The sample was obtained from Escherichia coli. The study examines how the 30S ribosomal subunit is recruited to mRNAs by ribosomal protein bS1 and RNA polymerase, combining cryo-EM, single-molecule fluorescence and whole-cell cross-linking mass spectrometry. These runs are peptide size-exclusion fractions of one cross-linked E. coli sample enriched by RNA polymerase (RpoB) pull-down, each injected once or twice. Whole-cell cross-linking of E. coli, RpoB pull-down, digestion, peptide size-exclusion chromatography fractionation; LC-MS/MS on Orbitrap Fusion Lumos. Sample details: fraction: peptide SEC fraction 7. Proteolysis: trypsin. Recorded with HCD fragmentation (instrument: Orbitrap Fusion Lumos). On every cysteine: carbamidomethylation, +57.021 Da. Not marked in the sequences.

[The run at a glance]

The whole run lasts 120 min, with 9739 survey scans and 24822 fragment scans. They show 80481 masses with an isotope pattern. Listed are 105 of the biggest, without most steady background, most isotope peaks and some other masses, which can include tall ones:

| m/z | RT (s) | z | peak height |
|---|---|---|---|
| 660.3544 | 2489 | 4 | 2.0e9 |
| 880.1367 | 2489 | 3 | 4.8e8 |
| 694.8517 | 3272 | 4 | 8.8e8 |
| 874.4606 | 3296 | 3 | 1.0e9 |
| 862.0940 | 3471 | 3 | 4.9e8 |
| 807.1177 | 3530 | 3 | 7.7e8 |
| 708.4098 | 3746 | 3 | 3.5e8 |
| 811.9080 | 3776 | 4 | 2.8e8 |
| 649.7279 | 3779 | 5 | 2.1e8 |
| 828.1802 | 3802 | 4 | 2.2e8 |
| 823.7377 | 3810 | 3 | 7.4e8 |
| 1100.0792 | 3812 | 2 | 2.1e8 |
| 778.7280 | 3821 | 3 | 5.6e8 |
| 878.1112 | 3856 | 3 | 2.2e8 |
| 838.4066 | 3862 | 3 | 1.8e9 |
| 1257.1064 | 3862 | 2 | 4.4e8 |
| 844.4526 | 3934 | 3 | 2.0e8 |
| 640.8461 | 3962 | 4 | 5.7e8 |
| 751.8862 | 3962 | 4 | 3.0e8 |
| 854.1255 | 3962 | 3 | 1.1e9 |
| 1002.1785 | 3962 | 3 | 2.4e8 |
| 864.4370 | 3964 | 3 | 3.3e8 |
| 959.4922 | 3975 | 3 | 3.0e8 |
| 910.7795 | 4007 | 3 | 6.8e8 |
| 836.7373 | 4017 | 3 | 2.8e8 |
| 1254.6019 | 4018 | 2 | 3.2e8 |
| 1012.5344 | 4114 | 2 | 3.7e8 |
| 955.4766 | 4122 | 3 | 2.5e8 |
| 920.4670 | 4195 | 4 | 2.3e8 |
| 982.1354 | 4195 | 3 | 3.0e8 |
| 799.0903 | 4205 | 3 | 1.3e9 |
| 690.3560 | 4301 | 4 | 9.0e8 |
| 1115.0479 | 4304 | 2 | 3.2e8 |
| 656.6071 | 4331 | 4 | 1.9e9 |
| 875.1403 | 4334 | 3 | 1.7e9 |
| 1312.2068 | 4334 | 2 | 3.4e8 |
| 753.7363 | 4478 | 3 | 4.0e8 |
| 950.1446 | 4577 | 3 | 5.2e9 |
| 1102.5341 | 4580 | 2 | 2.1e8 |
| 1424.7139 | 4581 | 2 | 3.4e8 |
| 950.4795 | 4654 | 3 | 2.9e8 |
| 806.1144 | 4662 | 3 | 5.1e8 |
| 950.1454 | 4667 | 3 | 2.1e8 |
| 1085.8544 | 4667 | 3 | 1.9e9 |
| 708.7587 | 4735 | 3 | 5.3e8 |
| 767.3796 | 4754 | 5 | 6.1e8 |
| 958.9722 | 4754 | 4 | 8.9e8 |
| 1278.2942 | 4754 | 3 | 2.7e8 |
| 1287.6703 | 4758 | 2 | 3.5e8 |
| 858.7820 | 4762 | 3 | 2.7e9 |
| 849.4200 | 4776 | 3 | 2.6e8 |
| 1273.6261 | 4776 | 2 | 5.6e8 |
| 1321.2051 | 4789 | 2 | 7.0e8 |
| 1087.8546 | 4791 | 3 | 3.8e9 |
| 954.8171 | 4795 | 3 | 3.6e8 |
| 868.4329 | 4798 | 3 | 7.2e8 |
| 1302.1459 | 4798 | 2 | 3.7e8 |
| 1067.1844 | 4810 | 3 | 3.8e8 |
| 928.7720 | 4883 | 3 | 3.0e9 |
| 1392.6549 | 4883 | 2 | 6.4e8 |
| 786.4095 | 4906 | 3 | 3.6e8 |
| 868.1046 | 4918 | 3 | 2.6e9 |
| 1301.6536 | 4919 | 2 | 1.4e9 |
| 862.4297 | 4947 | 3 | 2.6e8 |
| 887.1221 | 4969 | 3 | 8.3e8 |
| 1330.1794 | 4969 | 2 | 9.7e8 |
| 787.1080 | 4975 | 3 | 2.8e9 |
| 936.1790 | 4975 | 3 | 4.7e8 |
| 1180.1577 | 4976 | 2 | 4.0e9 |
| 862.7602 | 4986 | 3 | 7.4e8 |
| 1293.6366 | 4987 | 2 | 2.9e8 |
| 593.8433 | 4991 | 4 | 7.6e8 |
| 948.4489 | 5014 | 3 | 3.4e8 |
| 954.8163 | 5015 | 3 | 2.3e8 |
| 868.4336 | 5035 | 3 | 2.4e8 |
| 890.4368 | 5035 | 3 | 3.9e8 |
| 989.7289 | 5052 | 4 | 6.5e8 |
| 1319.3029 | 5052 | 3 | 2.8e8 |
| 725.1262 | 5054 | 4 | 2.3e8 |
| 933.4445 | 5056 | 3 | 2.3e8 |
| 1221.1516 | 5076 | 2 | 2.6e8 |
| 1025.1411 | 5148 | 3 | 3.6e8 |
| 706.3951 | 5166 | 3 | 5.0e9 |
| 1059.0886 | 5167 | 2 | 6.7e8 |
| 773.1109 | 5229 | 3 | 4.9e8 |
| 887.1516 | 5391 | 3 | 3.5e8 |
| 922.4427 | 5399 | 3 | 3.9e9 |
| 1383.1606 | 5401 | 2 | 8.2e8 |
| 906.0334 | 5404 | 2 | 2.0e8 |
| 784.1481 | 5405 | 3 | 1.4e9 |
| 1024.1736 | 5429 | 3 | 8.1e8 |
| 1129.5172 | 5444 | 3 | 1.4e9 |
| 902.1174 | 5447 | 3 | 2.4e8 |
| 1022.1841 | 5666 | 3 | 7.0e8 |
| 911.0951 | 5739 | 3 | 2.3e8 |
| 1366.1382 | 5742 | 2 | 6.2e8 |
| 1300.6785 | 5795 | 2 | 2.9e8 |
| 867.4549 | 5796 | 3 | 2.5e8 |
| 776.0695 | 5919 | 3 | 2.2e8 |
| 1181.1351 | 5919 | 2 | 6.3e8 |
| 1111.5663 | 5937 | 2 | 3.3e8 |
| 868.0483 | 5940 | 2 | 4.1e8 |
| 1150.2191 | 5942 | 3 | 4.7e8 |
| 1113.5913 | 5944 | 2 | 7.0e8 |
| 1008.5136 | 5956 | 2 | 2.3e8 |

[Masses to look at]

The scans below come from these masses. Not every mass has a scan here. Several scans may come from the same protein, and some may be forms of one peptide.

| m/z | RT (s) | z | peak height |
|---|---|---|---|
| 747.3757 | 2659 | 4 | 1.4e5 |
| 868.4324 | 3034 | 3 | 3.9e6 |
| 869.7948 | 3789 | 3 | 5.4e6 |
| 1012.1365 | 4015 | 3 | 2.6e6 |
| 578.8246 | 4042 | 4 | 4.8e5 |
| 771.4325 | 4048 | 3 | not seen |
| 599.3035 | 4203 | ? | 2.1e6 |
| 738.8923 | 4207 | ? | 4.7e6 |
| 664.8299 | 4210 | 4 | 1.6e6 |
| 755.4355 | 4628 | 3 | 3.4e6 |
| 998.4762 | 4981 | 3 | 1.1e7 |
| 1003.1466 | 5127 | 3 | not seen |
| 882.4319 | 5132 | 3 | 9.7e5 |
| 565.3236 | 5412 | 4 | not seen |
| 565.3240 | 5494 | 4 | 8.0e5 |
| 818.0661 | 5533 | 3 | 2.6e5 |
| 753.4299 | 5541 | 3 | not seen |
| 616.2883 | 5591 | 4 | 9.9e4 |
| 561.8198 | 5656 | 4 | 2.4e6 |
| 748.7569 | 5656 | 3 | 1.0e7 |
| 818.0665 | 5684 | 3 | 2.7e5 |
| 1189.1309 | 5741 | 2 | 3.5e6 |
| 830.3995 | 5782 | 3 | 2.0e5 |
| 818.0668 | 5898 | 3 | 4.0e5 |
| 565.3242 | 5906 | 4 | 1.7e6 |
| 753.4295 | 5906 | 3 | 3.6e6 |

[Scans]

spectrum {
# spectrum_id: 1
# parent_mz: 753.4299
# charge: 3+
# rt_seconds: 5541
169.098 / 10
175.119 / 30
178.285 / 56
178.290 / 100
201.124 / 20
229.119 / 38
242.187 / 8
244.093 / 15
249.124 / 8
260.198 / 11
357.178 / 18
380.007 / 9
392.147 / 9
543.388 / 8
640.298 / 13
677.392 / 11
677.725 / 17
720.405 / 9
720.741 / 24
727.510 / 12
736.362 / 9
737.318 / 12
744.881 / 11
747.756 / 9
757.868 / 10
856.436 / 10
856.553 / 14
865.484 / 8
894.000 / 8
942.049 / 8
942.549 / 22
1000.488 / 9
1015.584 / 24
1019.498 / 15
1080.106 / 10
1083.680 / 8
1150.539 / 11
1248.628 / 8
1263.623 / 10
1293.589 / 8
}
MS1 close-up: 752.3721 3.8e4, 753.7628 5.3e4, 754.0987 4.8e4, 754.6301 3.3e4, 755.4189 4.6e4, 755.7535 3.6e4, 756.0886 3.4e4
Ions assigned: no ion series assigned
Assignment: none found

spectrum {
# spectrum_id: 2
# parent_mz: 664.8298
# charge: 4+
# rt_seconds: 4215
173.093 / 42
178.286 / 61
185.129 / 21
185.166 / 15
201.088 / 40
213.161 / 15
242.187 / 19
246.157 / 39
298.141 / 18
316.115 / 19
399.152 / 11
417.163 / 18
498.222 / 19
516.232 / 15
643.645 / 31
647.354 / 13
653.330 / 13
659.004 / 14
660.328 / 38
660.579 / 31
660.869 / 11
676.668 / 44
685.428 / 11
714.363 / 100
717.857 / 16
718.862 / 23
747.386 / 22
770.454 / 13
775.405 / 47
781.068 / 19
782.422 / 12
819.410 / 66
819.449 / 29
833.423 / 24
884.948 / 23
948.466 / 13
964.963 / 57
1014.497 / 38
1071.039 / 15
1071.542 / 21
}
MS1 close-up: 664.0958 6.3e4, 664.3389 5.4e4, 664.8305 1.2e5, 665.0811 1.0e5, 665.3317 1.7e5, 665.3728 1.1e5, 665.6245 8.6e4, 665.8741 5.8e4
Ions assigned: y19^3 at 714.363, y22^3 at 819.410, y17^2 at 964.963, y18^3 at 676.668, a2 at 173.093, b2 at 201.088, y2 at 246.157, prec-H2O^4 at 660.328, y18^2 at 1014.497, y17^3 at 643.645, prec-NH3^4 at 660.579, y7 at 833.423, y16^2 at 884.948, y20^3 at 747.386, y19^2 isotope at 1071.542, y21^3 at 781.068, b5-H2O at 498.222, b3 at 316.115, b4 at 417.163, int. VL-CO at 185.166, int. VL at 213.161, y19^2 at 1071.039, b5 at 516.232, b4-H2O at 399.152
Assignment: AEDTVLVCGSFHTVAHVMEVIDAR
Conf.: probable, 90%
Could also be: none
Source protein: Dihydrofolate synthase/folylpolyglutamate synthase (folC, P08192)

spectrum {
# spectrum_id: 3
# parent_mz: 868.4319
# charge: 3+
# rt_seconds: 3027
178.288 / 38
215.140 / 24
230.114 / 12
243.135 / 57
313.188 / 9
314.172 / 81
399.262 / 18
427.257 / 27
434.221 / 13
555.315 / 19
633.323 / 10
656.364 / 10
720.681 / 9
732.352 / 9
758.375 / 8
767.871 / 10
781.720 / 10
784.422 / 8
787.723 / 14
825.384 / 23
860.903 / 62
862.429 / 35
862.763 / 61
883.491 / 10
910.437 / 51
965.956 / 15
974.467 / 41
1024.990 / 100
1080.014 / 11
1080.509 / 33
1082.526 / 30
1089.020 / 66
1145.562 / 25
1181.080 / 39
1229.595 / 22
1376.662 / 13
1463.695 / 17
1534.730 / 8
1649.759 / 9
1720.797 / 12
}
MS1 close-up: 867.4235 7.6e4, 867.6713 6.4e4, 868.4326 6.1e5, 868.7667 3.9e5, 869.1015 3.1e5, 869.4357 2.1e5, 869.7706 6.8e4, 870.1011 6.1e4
Ions assigned: y18^2 at 1024.990, b3 at 314.172, y19^2 at 1089.020, y15^2 at 860.903, prec-NH3^3 at 862.763, b2 at 243.135, y16^2 at 910.437, y17^2 at 974.467, y21^2 at 1181.080, prec-H2O^3 at 862.429, y19-NH3^2 at 1080.509, y9 at 1082.526, b4 at 427.257, y20^2 at 1145.562, a2 at 215.140, y14^2 at 825.384, y10 at 1229.595, b5 at 555.315, a4 at 399.262, y12 at 1463.695, y17-NH3^2 at 965.956, y21^3 at 787.723, y7^2 at 434.221, y11 at 1376.662, int. QT at 230.114, y15 at 1720.797, y19-H2O^2 at 1080.014, b6 at 656.364, b8 at 883.491, y5 at 633.323, y13^2 at 767.871, int. ALQ at 313.188, y14 at 1649.759, y12^2 at 732.352, b7 at 784.422, y13 at 1534.730
Assignment: LEALQTQVADASFFSQPHEQTQK
Conf.: secure, 99%
Could also be: none
Source protein: ATP-binding protein Uup (uup, P43672)

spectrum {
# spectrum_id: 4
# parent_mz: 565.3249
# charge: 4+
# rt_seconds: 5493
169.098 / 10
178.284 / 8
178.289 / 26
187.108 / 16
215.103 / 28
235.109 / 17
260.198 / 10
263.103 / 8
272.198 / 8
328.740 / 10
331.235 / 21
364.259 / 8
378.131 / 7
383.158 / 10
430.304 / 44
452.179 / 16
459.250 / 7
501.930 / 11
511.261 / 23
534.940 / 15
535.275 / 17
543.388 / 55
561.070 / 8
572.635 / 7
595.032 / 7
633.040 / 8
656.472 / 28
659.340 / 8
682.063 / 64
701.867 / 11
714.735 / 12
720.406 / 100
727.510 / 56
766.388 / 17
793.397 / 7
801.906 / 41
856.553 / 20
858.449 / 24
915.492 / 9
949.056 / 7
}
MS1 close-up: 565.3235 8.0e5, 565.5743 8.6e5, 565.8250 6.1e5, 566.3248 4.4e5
Ions assigned: y19^3 at 720.406, y18^3 at 682.063, y7 at 727.510, y5 at 543.388, y4 at 430.304, b14^2 at 801.906, y6 at 656.472, b2 at 215.103, b15^2 at 858.449, b13^3 at 511.261, y3 at 331.235, y8 at 856.553, int. DF-CO at 235.109, b14^3 isotope at 535.275, b13^2 at 766.388, a2 at 187.108, b14^3 at 534.940, b12^2 at 701.867, y2 at 260.198, y6^2 at 328.740, int. DF at 263.103, y5^2 at 272.198, y7^2 at 364.259, prec-NH3^4 at 561.070, y17^3 at 633.040, int. DFD at 378.131, b15^3 at 572.635, y17^2 at 949.056, b14-NH3^2 at 793.397
Assignment: VDFDADKLKE(me)NLEALLVALK
Conf.: uncertain, 40%
Could also be: VDFD(me)ADKLKENLEALLVALK [outside chance, 15%]; VDFDAD(me)KLKENLEALLVALK [outside chance, 15%]; VDFDADKLK(me)ENLEALLVALK [outside chance, 5%]
Source protein: Large ribosomal subunit protein uL1 (rplA, P0A7L2)

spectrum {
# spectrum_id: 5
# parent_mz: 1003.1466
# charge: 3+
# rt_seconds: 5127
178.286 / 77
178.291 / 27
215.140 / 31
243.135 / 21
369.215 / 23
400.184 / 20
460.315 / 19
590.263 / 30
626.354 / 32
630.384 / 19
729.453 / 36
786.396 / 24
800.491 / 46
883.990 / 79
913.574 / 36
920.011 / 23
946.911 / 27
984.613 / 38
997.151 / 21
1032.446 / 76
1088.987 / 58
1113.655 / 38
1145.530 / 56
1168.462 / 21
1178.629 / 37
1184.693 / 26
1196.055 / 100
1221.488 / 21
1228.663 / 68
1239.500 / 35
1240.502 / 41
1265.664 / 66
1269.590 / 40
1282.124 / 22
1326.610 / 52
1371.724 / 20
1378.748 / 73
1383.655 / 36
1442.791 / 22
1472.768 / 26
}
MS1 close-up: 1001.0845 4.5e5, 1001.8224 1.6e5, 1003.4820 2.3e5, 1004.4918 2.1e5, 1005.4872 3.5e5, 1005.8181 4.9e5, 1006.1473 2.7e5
Ions assigned: y20^2 at 1196.055, y17^2 at 1032.446, y18^2 at 1088.987, y19^2 at 1145.530, y22^2 at 1326.610, y21^2 at 1269.590, a2 at 215.140, b2 at 243.135, prec-H2O^3 at 997.151
Assignment: ELLNFTLLSDEDHQVCEQFGVWGE(me)K
Conf.: outside chance, 10%
Could also be: ELLNFTLLSDE(me)DHQVCEQFGVWGEK [outside chance, 10%]; ELLNFTLLSDEDHQVCE(me)QFGVWGEK [outside chance, 10%]
Source protein: Putative peroxiredoxin bcp (bcp, P0AE54), if the peptide is right

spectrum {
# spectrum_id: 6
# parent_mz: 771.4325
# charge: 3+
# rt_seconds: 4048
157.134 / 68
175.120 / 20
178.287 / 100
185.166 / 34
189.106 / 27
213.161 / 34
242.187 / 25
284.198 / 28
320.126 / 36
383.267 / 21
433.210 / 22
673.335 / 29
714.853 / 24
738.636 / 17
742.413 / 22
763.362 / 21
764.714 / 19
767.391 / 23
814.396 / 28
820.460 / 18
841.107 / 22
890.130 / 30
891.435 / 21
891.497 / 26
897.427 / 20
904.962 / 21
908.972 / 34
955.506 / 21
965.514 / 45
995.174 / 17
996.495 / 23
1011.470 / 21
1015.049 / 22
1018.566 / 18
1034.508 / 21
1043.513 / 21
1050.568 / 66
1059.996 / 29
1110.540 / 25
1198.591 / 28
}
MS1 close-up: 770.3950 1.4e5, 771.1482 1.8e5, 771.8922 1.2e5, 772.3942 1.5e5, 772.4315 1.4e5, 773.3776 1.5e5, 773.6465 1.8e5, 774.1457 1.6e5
Ions assigned: y19^2 at 1050.568, y17^2 at 965.514, a2 at 185.166, b2 at 213.161, y16^2 at 908.972, b3 at 284.198, y8 at 891.497, y2-H2O at 242.187, y18^2 at 1015.049, b4 at 383.267, y7 at 820.460, y19-CH4SO^2 at 1018.566
Assignment: VLAVIGM(ox)LHDKDIAGTLAW(diox)LK
Conf.: outside chance, 35%
Could also be: none
Source protein: Dihydrofolate synthase/folylpolyglutamate synthase (folC, P08192), if the peptide is right

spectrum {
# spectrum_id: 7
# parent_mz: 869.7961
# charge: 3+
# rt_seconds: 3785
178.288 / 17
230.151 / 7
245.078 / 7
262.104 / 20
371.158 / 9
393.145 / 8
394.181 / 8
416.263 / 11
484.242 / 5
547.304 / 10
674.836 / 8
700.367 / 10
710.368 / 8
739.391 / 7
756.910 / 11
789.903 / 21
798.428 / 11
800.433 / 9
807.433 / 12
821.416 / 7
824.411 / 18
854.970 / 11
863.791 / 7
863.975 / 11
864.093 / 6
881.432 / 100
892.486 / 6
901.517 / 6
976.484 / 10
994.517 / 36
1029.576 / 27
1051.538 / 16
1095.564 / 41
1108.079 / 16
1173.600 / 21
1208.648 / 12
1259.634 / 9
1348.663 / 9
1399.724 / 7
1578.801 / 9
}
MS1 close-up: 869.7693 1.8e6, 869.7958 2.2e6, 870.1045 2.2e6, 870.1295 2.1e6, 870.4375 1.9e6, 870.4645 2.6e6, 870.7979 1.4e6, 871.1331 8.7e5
Ions assigned: y8 at 881.432, y10 at 1095.564, y9 at 994.517, b10 at 1029.576, y15^2 at 789.903, y7 at 824.411, b16^2 at 807.433, y11 at 1208.648, b17-H2O^2 at 854.970, b16-H2O^2 at 798.428, b15^2 at 756.910, b17^2 at 863.975, y4 at 416.263, y5 at 547.304, b14^2 at 700.367, int. PSGE at 371.158, y15 at 1578.801, y6 at 710.368, b2 at 230.151, b14 at 1399.724, prec-H2O^3 at 863.791, b18^2 at 892.486, b9 at 901.517, int. PSGEL at 484.242
Assignment: TKPIVFSGAQPSGELTIGNYMGALR
Conf.: probable, 90%
Could also be: none
Source protein: Tryptophan--tRNA ligase (trpS, P00954)

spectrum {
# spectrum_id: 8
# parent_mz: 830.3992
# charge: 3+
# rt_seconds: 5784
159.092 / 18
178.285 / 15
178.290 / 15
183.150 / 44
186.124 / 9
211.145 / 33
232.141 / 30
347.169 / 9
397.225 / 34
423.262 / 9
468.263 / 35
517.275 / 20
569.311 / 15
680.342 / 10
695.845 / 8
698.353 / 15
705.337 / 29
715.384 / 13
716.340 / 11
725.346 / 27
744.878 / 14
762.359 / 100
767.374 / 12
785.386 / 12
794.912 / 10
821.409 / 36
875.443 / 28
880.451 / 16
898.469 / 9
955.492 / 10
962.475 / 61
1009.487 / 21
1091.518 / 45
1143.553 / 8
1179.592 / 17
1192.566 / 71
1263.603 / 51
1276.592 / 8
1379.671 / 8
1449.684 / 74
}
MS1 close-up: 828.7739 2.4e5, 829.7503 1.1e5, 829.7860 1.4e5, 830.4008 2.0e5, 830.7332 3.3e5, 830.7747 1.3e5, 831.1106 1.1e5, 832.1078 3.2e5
Ions assigned: y8 at 1009.487, y10 at 1179.592, y7 at 880.451, a2 at 186.124, y3 at 423.262, y12 at 1379.671
Assignment: NVEGSVYDFVAEGIEEQAEYLK
Conf.: uncertain, 60%
Could also be: none
Source protein: ATP-binding protein Uup (uup, P43672), if the peptide is right

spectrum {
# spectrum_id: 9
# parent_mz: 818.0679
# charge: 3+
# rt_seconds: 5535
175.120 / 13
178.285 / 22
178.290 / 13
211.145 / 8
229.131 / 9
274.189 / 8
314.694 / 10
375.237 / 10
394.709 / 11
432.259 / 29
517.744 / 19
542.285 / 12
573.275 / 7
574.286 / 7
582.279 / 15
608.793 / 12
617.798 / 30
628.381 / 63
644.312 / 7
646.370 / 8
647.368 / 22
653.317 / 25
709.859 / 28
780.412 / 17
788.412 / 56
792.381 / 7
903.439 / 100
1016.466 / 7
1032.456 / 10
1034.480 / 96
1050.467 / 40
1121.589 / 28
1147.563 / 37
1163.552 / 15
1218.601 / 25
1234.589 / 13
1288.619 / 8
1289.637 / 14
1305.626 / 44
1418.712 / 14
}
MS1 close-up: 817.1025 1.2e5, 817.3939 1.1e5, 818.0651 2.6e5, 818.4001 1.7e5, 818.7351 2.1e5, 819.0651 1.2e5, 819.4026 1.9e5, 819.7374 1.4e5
Ions assigned: y8 at 903.439, y9 at 1034.480, y6 at 628.381, y7 at 788.412, b12 at 1305.626, b9 at 1050.467, y10 at 1147.563, y4 at 432.259, y11 at 1218.601, y9^2 at 517.744, b10 at 1163.552, y12 at 1289.637, b13 at 1418.712, y1 at 175.120, b11 at 1234.589, b5 at 542.285, y7^2 at 394.709, b9-H2O at 1032.456, y3 at 375.237, y6^2 at 314.694, y2 at 274.189, y10^2 at 574.286, b7 at 792.381, y9-H2O at 1016.466
Assignment: E(me)LDGLSYEEIAAIMDCPVGTVR
Conf.: uncertain, 60%
Could also be: ELD(me)GLSYEEIAAIMDCPVGTVR [outside chance, 25%]
Source protein: ECF RNA polymerase sigma-E factor (rpoE, P0AGB8)

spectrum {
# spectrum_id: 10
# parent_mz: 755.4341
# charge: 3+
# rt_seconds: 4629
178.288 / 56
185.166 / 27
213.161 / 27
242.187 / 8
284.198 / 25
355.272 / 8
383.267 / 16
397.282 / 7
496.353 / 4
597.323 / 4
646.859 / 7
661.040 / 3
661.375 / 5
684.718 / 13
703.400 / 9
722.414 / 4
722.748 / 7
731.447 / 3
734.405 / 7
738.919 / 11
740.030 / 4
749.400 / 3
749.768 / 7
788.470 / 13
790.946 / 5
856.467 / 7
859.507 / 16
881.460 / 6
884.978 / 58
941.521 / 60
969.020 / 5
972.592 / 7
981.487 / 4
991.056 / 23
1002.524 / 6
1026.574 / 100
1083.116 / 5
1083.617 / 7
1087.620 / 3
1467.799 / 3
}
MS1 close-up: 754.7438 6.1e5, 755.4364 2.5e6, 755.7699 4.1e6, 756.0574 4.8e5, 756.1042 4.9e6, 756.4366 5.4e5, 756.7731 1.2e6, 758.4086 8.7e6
Ions assigned: y19^2 at 1026.574, y17^2 at 941.521, y16^2 at 884.978, a2 at 185.166, b2 at 213.161, b3 at 284.198, y18^2 at 991.056, y8 at 859.507, b4 at 383.267, y19^3 at 684.718, y7 at 788.470, b14^2 at 738.919, b13^2 at 703.400, a4 at 355.272, y2-H2O at 242.187, y20^2 isotope at 1083.617, y15^2 at 856.467, b12^2 at 646.859, y9 at 972.592, y20^3 isotope at 722.748, int. LAVI at 397.282, y13^2 at 734.405, y18^3 isotope at 661.375, y14^2 at 790.946, y20^2 at 1083.116, y20^3 at 722.414, b5 at 496.353, y6 at 731.447, y10 at 1087.620, y18^3 at 661.040, y13 at 1467.799
Assignment: VLAVIGMLHDKDIAGTLAWLK
Conf.: secure, 99%
Could also be: none
Source protein: Dihydrofolate synthase/folylpolyglutamate synthase (folC, P08192)

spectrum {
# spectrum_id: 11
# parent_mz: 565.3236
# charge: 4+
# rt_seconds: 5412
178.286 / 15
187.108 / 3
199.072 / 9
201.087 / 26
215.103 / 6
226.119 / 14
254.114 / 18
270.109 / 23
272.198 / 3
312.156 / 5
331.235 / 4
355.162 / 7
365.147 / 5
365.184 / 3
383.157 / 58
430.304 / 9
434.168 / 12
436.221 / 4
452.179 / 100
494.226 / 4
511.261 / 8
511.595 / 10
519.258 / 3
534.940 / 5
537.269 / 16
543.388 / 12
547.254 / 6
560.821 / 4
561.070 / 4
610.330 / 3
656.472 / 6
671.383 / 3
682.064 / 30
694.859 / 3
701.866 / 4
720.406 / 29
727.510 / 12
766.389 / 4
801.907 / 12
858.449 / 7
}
Ions assigned: no ion series assigned
Assignment: no confident match

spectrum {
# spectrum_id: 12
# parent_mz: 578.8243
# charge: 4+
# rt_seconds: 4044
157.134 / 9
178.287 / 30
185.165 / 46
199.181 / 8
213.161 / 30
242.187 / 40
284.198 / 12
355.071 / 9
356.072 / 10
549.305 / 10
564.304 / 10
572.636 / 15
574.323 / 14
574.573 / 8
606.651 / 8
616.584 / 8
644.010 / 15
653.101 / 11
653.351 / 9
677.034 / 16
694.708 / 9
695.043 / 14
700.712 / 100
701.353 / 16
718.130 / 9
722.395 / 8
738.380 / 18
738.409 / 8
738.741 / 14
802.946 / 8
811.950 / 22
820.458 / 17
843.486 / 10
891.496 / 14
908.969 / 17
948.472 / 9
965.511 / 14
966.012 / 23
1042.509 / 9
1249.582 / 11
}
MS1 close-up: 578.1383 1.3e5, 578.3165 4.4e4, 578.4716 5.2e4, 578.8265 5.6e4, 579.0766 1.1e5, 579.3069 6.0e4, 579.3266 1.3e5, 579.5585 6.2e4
Ions assigned: y19^3 at 700.712, a2 at 185.165, y2-H2O at 242.187, b2 at 213.161, y17^2 isotope at 966.012, y7 at 820.458, y16^2 at 908.969, y18^3 at 677.034, y17^3 at 644.010, y20^3 isotope at 738.741, y8 at 891.496, y17^2 at 965.511, prec-H2O^4 at 574.323, b3 at 284.198, y4 at 549.305, prec-NH3^4 at 574.573, y20^3 at 738.409
Assignment: VLAVIGM(ox)LHDKDIAGTLAW(diox)LK
Conf.: outside chance, 35%
Could also be: none
Source protein: Dihydrofolate synthase/folylpolyglutamate synthase (folC, P08192), if the peptide is right

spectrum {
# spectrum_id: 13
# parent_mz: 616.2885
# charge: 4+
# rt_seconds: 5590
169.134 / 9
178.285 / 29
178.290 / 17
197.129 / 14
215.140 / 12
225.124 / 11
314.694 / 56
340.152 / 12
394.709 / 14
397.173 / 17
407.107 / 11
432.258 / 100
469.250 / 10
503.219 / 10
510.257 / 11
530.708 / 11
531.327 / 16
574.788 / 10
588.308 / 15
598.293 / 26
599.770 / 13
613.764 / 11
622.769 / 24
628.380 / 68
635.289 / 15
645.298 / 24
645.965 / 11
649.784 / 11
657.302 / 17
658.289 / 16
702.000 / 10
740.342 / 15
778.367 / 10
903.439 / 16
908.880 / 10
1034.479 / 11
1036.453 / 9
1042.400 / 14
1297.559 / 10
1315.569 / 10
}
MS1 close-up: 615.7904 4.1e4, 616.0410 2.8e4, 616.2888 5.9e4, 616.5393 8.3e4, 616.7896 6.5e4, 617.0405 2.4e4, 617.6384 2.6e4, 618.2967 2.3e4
Ions assigned: no ion series assigned
Assignment: no confident match

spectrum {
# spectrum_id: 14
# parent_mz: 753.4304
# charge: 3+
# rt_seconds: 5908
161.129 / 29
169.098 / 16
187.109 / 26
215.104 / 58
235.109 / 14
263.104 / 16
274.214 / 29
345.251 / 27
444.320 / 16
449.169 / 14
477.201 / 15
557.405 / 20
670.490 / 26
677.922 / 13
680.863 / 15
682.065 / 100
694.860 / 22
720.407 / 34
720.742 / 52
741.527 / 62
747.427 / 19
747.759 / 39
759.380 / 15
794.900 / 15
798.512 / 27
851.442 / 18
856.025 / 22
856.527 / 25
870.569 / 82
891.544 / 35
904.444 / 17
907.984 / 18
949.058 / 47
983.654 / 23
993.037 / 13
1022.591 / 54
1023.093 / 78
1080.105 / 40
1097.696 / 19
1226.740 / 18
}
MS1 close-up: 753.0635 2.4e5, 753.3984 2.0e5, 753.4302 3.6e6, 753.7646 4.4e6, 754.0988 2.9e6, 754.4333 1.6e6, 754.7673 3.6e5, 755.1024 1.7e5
Ions assigned: no ion series assigned
Assignment: unknown

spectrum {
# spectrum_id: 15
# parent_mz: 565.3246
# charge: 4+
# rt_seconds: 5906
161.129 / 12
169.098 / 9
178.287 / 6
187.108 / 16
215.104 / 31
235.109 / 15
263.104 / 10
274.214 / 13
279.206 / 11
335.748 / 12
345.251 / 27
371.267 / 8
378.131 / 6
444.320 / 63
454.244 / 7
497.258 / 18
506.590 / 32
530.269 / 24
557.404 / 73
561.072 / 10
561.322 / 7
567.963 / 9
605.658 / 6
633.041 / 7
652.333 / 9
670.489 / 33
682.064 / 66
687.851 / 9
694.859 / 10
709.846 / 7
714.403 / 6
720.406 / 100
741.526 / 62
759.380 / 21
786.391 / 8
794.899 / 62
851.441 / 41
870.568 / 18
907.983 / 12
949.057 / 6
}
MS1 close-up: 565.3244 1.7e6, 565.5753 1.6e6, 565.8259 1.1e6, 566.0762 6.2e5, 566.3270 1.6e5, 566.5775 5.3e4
Ions assigned: no ion series assigned
Assignment: none found

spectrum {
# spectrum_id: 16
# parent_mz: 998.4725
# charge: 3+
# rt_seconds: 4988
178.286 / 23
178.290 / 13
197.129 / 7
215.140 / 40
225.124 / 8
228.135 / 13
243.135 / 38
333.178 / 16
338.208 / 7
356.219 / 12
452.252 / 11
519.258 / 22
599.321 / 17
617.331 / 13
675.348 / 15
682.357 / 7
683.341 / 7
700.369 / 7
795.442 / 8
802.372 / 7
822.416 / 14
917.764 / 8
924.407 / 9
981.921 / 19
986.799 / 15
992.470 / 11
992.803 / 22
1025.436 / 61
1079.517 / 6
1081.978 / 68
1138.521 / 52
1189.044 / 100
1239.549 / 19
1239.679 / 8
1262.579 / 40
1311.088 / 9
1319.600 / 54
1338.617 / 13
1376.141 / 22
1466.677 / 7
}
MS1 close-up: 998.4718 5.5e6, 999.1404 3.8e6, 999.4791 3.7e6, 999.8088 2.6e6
Ions assigned: y20^2 at 1189.044, y18^2 at 1081.978, y17^2 at 1025.436, y22^2 at 1319.600, y19^2 at 1138.521, y21^2 at 1262.579, a2 at 215.140, b2 at 243.135, prec-NH3^3 at 992.803, y4 at 519.258, y23^2 at 1376.141, y10 at 1239.549, y16^2 at 981.921, b5-H2O at 599.321, y3 at 333.178, y6 at 675.348, y7 at 822.416, y11 at 1338.617, b5 at 617.331, int. LN at 228.135, b3 at 356.219, prec-H2O^3 at 992.470, b4-H2O at 452.252, y15^2 at 924.407, y22-NH3^2 at 1311.088, b2-H2O at 225.124, y23^3 at 917.764, y13^2 at 802.372, b6-H2O at 700.369, y12 at 1466.677, b3-H2O at 338.208, y9 at 1079.517
Assignment: ELLNFTLLSDEDHQVCEQFGVWGEK
Conf.: secure, 99%
Could also be: none
Source protein: Putative peroxiredoxin bcp (bcp, P0AE54)

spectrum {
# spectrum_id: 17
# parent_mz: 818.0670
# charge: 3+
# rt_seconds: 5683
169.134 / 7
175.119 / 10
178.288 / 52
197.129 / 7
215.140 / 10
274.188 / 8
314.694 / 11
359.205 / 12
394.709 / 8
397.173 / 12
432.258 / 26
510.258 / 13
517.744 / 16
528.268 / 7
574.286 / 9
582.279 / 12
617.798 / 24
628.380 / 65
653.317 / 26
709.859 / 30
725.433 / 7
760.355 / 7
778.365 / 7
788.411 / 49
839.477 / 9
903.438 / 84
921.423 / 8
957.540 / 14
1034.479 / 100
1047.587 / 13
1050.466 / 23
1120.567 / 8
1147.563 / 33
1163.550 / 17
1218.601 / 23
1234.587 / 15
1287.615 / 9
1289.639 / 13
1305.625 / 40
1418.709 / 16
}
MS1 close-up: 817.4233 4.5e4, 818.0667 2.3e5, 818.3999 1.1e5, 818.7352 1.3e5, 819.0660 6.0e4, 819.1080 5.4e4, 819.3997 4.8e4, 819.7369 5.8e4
Ions assigned: y9 at 1034.479, y8 at 903.438, y6 at 628.380, y7 at 788.411, b12 at 1305.625, y10 at 1147.563, y4 at 432.258, b9 at 1050.466, y11 at 1218.601, b10 at 1163.550, y9^2 at 517.744, b13 at 1418.709, b11 at 1234.587, y12 at 1289.639, b5-H2O at 510.258, b4-H2O at 397.173, y6^2 at 314.694, y1 at 175.119, a2 at 215.140, b12-H2O at 1287.615, y10^2 at 574.286, y2 at 274.188, y7^2 at 394.709, b8 at 921.423, int. PV-CO at 169.134, b5 at 528.268, int. PV at 197.129, b7-H2O at 760.355, b7 at 778.365
Assignment: ELDGLSYE(me)EIAAIMDCPVGTVR
Conf.: favoured, 80%
Could also be: ELDGLSYEE(me)IAAIMDCPVGTVR [outside chance, 10%]
Source protein: ECF RNA polymerase sigma-E factor (rpoE, P0AGB8)

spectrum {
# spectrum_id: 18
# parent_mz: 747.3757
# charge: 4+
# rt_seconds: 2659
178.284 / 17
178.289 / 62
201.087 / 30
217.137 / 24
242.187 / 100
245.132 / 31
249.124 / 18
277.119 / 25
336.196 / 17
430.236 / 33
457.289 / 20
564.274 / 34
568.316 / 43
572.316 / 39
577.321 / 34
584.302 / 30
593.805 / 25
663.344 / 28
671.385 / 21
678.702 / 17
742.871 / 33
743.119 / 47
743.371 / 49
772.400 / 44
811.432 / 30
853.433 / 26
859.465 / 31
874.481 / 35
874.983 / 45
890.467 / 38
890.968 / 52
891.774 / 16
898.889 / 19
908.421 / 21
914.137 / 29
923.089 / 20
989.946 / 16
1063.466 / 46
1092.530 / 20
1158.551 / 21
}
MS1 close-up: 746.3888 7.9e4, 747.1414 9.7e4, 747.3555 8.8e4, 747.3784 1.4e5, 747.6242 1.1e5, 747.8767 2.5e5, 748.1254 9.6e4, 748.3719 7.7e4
Ions assigned: prec-NH3^4 2nd isotope at 743.371, prec-NH3^4 isotope at 743.119, y14^2 at 772.400, y5 at 572.316, prec-NH3^4 at 742.871, b2 at 201.087, y6 at 671.385, b20^2 at 1092.530, y4 at 457.289, y6^2 at 336.196
Assignment: AELDPDKTVMDNLAEGKQEVMVN(deam)GKPR picked at isotope +1
Conf.: outside chance, 30%
Could also be: none
Source protein: ATP-binding protein Uup (uup, P43672), if the peptide is right

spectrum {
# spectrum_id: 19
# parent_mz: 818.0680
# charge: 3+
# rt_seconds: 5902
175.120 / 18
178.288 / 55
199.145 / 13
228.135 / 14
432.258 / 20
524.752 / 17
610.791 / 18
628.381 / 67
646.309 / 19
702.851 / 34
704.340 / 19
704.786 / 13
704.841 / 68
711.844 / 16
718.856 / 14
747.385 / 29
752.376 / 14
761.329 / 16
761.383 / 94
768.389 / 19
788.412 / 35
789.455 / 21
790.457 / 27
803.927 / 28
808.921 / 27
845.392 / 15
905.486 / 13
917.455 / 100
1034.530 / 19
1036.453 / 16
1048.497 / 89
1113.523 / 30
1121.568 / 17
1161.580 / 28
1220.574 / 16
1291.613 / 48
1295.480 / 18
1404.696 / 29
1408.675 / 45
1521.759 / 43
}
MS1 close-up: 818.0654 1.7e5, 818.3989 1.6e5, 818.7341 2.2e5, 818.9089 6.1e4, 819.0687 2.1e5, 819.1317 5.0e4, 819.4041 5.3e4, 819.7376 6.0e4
Ions assigned: no ion series assigned
Assignment: unknown

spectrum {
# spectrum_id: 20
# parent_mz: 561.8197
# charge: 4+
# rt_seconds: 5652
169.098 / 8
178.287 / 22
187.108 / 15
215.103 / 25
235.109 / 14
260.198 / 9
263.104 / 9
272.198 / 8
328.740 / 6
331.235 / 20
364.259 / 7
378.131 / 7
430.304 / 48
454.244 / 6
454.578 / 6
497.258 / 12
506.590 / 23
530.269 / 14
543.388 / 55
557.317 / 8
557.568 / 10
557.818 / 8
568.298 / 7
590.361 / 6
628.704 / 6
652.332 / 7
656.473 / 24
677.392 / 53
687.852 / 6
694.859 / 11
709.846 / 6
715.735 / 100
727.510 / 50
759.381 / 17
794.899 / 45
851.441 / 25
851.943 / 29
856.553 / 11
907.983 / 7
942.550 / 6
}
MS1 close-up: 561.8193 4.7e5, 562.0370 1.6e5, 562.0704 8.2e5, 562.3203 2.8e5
Ions assigned: y19^3 at 715.735, y5 at 543.388, y18^3 at 677.392, y7 at 727.510, y4 at 430.304, b14^2 at 794.899, b15^2 isotope at 851.943, b2 at 215.103, b15^2 at 851.441, y6 at 656.473, b13^3 at 506.590, y3 at 331.235, b13^2 at 759.381, a2 at 187.108, b14^3 at 530.269, int. DF-CO at 235.109, y8 at 856.553, b12^2 at 694.859, prec-NH3^4 at 557.568, y2 at 260.198, int. DF at 263.104, y5^2 at 272.198, prec-NH3^4 isotope at 557.818, prec-H2O^4 at 557.317, b16^2 at 907.983, y7^2 at 364.259, int. DFD at 378.131, y6^2 at 328.740
Assignment: VDFDADKLKENLEALLVALK
Conf.: probable, 90%
Could also be: none
Source protein: Large ribosomal subunit protein uL1 (rplA, P0A7L2)

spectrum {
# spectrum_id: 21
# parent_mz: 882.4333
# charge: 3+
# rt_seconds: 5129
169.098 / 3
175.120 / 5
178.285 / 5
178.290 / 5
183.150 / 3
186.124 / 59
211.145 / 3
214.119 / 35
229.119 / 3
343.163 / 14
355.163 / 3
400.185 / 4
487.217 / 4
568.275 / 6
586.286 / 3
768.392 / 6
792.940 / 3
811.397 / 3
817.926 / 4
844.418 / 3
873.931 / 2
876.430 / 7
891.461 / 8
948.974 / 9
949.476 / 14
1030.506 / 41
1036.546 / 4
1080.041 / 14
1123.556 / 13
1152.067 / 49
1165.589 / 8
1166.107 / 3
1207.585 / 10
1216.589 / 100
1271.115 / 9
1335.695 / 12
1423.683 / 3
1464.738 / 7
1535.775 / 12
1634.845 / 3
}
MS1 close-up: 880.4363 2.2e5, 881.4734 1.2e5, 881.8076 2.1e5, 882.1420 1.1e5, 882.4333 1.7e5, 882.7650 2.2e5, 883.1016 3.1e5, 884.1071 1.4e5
Ions assigned: y21^2 at 1216.589, a2 at 186.124, y20^2 at 1152.067, y17^2 at 1030.506, b2 at 214.119, y16^2 isotope at 949.476, b3 at 343.163, y18^2 at 1080.041, y19^2 at 1123.556, y11 at 1335.695, y13 at 1535.775, y21-H2O^2 at 1207.585, y16^2 at 948.974, y15^2 at 891.461, y9 at 1165.589, prec-H2O^3 at 876.430, y12 at 1464.738, b6-H2O at 568.275, y13^2 at 768.392, y1 at 175.120, y14^2 at 817.926, y8 at 1036.546, b5 at 487.217, b4 at 400.185, y21^3 at 811.397, y14 at 1634.845, int. VE at 229.119, y22^3 at 844.418, b6 at 586.286
Assignment: NVEGSVYDFVAEGIEEQAEYLKR
Conf.: secure, 99%
Could also be: none
Source protein: ATP-binding protein Uup (uup, P43672)

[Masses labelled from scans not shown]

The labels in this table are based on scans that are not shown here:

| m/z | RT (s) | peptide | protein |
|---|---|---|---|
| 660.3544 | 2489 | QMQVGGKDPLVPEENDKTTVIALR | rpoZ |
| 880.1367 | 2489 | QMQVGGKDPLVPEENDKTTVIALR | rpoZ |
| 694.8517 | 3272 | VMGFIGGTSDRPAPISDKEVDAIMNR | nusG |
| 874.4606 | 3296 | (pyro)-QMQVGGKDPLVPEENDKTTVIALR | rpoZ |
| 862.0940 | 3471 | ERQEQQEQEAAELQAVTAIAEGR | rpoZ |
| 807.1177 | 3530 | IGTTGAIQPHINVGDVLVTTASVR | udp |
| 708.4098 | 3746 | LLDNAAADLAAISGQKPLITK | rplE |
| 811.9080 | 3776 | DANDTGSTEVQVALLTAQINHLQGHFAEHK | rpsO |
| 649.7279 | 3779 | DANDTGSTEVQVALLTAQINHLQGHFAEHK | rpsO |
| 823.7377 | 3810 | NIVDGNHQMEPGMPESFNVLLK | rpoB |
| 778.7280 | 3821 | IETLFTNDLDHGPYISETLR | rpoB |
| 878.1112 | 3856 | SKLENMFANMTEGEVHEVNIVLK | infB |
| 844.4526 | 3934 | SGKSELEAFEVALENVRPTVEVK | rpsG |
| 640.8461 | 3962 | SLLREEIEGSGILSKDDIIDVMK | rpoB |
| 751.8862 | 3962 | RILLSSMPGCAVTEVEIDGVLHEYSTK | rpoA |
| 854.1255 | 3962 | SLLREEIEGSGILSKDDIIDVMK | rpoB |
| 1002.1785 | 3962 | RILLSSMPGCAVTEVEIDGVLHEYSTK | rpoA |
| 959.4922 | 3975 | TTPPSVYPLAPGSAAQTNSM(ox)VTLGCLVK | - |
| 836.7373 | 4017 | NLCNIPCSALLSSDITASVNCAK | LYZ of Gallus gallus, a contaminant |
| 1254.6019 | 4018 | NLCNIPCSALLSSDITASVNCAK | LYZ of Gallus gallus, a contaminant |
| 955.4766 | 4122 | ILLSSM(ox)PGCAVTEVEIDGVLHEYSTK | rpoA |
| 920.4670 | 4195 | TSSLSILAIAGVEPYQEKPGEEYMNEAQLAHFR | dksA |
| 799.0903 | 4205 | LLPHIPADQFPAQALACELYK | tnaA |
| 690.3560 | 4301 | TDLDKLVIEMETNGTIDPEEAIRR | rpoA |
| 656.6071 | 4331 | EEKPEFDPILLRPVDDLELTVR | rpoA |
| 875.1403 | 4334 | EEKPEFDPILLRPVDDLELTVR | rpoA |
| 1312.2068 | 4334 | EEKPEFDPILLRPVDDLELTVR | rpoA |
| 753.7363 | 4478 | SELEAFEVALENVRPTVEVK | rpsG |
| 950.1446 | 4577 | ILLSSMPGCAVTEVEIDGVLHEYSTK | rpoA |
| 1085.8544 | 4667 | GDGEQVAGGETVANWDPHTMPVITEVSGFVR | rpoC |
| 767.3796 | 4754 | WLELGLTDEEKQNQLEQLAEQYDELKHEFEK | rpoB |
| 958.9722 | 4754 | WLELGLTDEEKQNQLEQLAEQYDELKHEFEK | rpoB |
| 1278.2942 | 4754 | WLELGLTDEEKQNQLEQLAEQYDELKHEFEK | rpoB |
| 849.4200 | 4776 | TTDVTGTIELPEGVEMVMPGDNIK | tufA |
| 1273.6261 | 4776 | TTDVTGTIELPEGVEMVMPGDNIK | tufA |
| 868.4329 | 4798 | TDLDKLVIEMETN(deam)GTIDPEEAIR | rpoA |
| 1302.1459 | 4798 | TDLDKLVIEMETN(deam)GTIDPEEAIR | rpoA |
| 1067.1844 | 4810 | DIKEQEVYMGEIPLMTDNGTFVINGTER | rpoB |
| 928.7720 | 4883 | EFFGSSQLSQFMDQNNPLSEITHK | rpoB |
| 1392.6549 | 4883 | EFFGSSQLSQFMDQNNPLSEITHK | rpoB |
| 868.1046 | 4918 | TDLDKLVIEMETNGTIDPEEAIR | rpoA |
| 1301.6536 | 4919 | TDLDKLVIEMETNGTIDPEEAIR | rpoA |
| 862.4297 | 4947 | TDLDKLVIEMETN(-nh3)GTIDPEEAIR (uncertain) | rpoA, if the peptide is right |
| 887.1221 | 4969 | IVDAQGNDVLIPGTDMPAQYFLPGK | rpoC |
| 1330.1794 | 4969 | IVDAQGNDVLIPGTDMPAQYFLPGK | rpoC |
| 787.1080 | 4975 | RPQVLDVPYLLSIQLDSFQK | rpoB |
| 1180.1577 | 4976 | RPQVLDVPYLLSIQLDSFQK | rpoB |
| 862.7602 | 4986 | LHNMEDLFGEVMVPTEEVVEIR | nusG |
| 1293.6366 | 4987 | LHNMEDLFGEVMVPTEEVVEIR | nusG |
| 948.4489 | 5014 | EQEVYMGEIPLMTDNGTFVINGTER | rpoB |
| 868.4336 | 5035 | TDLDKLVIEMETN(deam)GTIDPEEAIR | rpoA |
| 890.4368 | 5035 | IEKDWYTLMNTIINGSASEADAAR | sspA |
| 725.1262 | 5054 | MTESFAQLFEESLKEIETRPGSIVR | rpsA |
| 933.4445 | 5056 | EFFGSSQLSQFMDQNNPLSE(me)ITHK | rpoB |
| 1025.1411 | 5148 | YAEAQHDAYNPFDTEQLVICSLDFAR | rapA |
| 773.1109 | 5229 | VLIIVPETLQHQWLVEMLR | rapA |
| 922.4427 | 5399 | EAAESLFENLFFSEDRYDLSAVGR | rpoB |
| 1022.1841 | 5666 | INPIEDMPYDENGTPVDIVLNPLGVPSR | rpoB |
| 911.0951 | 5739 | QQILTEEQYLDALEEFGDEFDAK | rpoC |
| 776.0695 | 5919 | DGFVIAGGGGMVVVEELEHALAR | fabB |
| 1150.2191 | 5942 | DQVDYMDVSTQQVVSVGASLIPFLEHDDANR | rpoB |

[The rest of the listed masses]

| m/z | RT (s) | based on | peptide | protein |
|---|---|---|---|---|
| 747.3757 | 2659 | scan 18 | AELDPDKTVMDNLAEGKQEVMVN(deam)GKPR picked at isotope +1 (only a guess) | uup, if the peptide is right |
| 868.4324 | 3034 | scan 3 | LEALQTQVADASFFSQPHEQTQK | uup |
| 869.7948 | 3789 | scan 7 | TKPIVFSGAQPSGELTIGNYMGALR | trpS |
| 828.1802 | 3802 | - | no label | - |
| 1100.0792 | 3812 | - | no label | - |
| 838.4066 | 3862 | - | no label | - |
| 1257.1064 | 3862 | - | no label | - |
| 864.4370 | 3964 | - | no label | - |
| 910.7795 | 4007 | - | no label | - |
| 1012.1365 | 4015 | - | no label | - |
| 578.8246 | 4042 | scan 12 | VLAVIGM(ox)LHDKDIAGTLAW(diox)LK (only a guess) | folC, if the peptide is right |
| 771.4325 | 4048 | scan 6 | VLAVIGM(ox)LHDKDIAGTLAW(diox)LK (only a guess) | folC, if the peptide is right |
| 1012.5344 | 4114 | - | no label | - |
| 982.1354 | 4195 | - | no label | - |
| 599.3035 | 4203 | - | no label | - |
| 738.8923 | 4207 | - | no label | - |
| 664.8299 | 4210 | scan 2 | AEDTVLVCGSFHTVAHVMEVIDAR | folC |
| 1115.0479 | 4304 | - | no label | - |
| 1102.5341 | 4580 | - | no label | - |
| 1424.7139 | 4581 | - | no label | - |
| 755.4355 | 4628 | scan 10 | VLAVIGMLHDKDIAGTLAWLK | folC |
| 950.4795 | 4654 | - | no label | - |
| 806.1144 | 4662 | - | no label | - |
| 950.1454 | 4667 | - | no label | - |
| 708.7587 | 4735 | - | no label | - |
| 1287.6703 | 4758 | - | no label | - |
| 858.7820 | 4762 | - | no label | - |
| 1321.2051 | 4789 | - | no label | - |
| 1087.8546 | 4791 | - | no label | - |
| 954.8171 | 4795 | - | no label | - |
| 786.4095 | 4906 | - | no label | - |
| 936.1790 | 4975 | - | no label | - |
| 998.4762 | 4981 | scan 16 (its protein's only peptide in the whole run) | ELLNFTLLSDEDHQVCEQFGVWGEK | bcp (rests on one peptide) |
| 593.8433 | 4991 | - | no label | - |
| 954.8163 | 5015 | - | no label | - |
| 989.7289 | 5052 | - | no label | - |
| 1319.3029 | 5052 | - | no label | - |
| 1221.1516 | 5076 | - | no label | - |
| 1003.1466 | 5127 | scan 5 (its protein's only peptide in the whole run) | ELLNFTLLSDEDHQVCEQFGVWGE(me)K (only a guess) | bcp, if the peptide is right (rests on one peptide) |
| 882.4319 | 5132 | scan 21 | NVEGSVYDFVAEGIEEQAEYLKR | uup |
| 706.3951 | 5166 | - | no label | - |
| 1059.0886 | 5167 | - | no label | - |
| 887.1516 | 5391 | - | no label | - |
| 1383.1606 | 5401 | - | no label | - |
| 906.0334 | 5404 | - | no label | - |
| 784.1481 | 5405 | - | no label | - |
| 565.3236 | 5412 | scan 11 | no label | - |
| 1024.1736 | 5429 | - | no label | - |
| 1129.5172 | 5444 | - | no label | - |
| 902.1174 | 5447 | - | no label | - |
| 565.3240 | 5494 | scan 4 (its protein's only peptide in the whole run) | VDFDADKLKE(me)NLEALLVALK (site uncertain) | rplA (rests on one peptide) |
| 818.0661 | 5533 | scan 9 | E(me)LDGLSYEEIAAIMDCPVGTVR (site uncertain) | rpoE |
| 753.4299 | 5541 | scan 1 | no label | - |
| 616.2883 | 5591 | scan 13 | no label | - |
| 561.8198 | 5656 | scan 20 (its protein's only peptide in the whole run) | VDFDADKLKENLEALLVALK | rplA (rests on one peptide) |
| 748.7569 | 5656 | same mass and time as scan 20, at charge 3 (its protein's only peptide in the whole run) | VDFDADKLKENLEALLVALK | rplA (rests on one peptide) |
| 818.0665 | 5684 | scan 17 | ELDGLSYE(me)EIAAIMDCPVGTVR (site uncertain) | rpoE |
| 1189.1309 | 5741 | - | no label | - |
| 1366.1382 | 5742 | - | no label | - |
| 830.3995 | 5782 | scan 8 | NVEGSVYDFVAEGIEEQAEYLK (uncertain) | uup, if the peptide is right |
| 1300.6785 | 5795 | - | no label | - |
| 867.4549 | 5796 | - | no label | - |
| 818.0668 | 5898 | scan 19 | no label | - |
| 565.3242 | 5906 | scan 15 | no label | - |
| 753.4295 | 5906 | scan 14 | no label | - |
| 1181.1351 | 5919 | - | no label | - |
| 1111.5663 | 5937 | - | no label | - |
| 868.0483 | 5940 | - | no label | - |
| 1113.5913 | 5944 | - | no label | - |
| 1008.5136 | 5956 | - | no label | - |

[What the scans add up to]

- Scans 2 and 10: 2 peptides of Dihydrofolate synthase/folylpolyglutamate synthase (folC, P08192). These scans cover residues 326-346 and 394-417 of its 422 residues. Scans 6 and 12 may belong here too.
- Scans 3 and 21: 2 peptides of ATP-binding protein Uup (uup, P43672). These scans cover residues 78-100 and 584-606 of its 635 residues. Scans 8 and 18 may belong here too.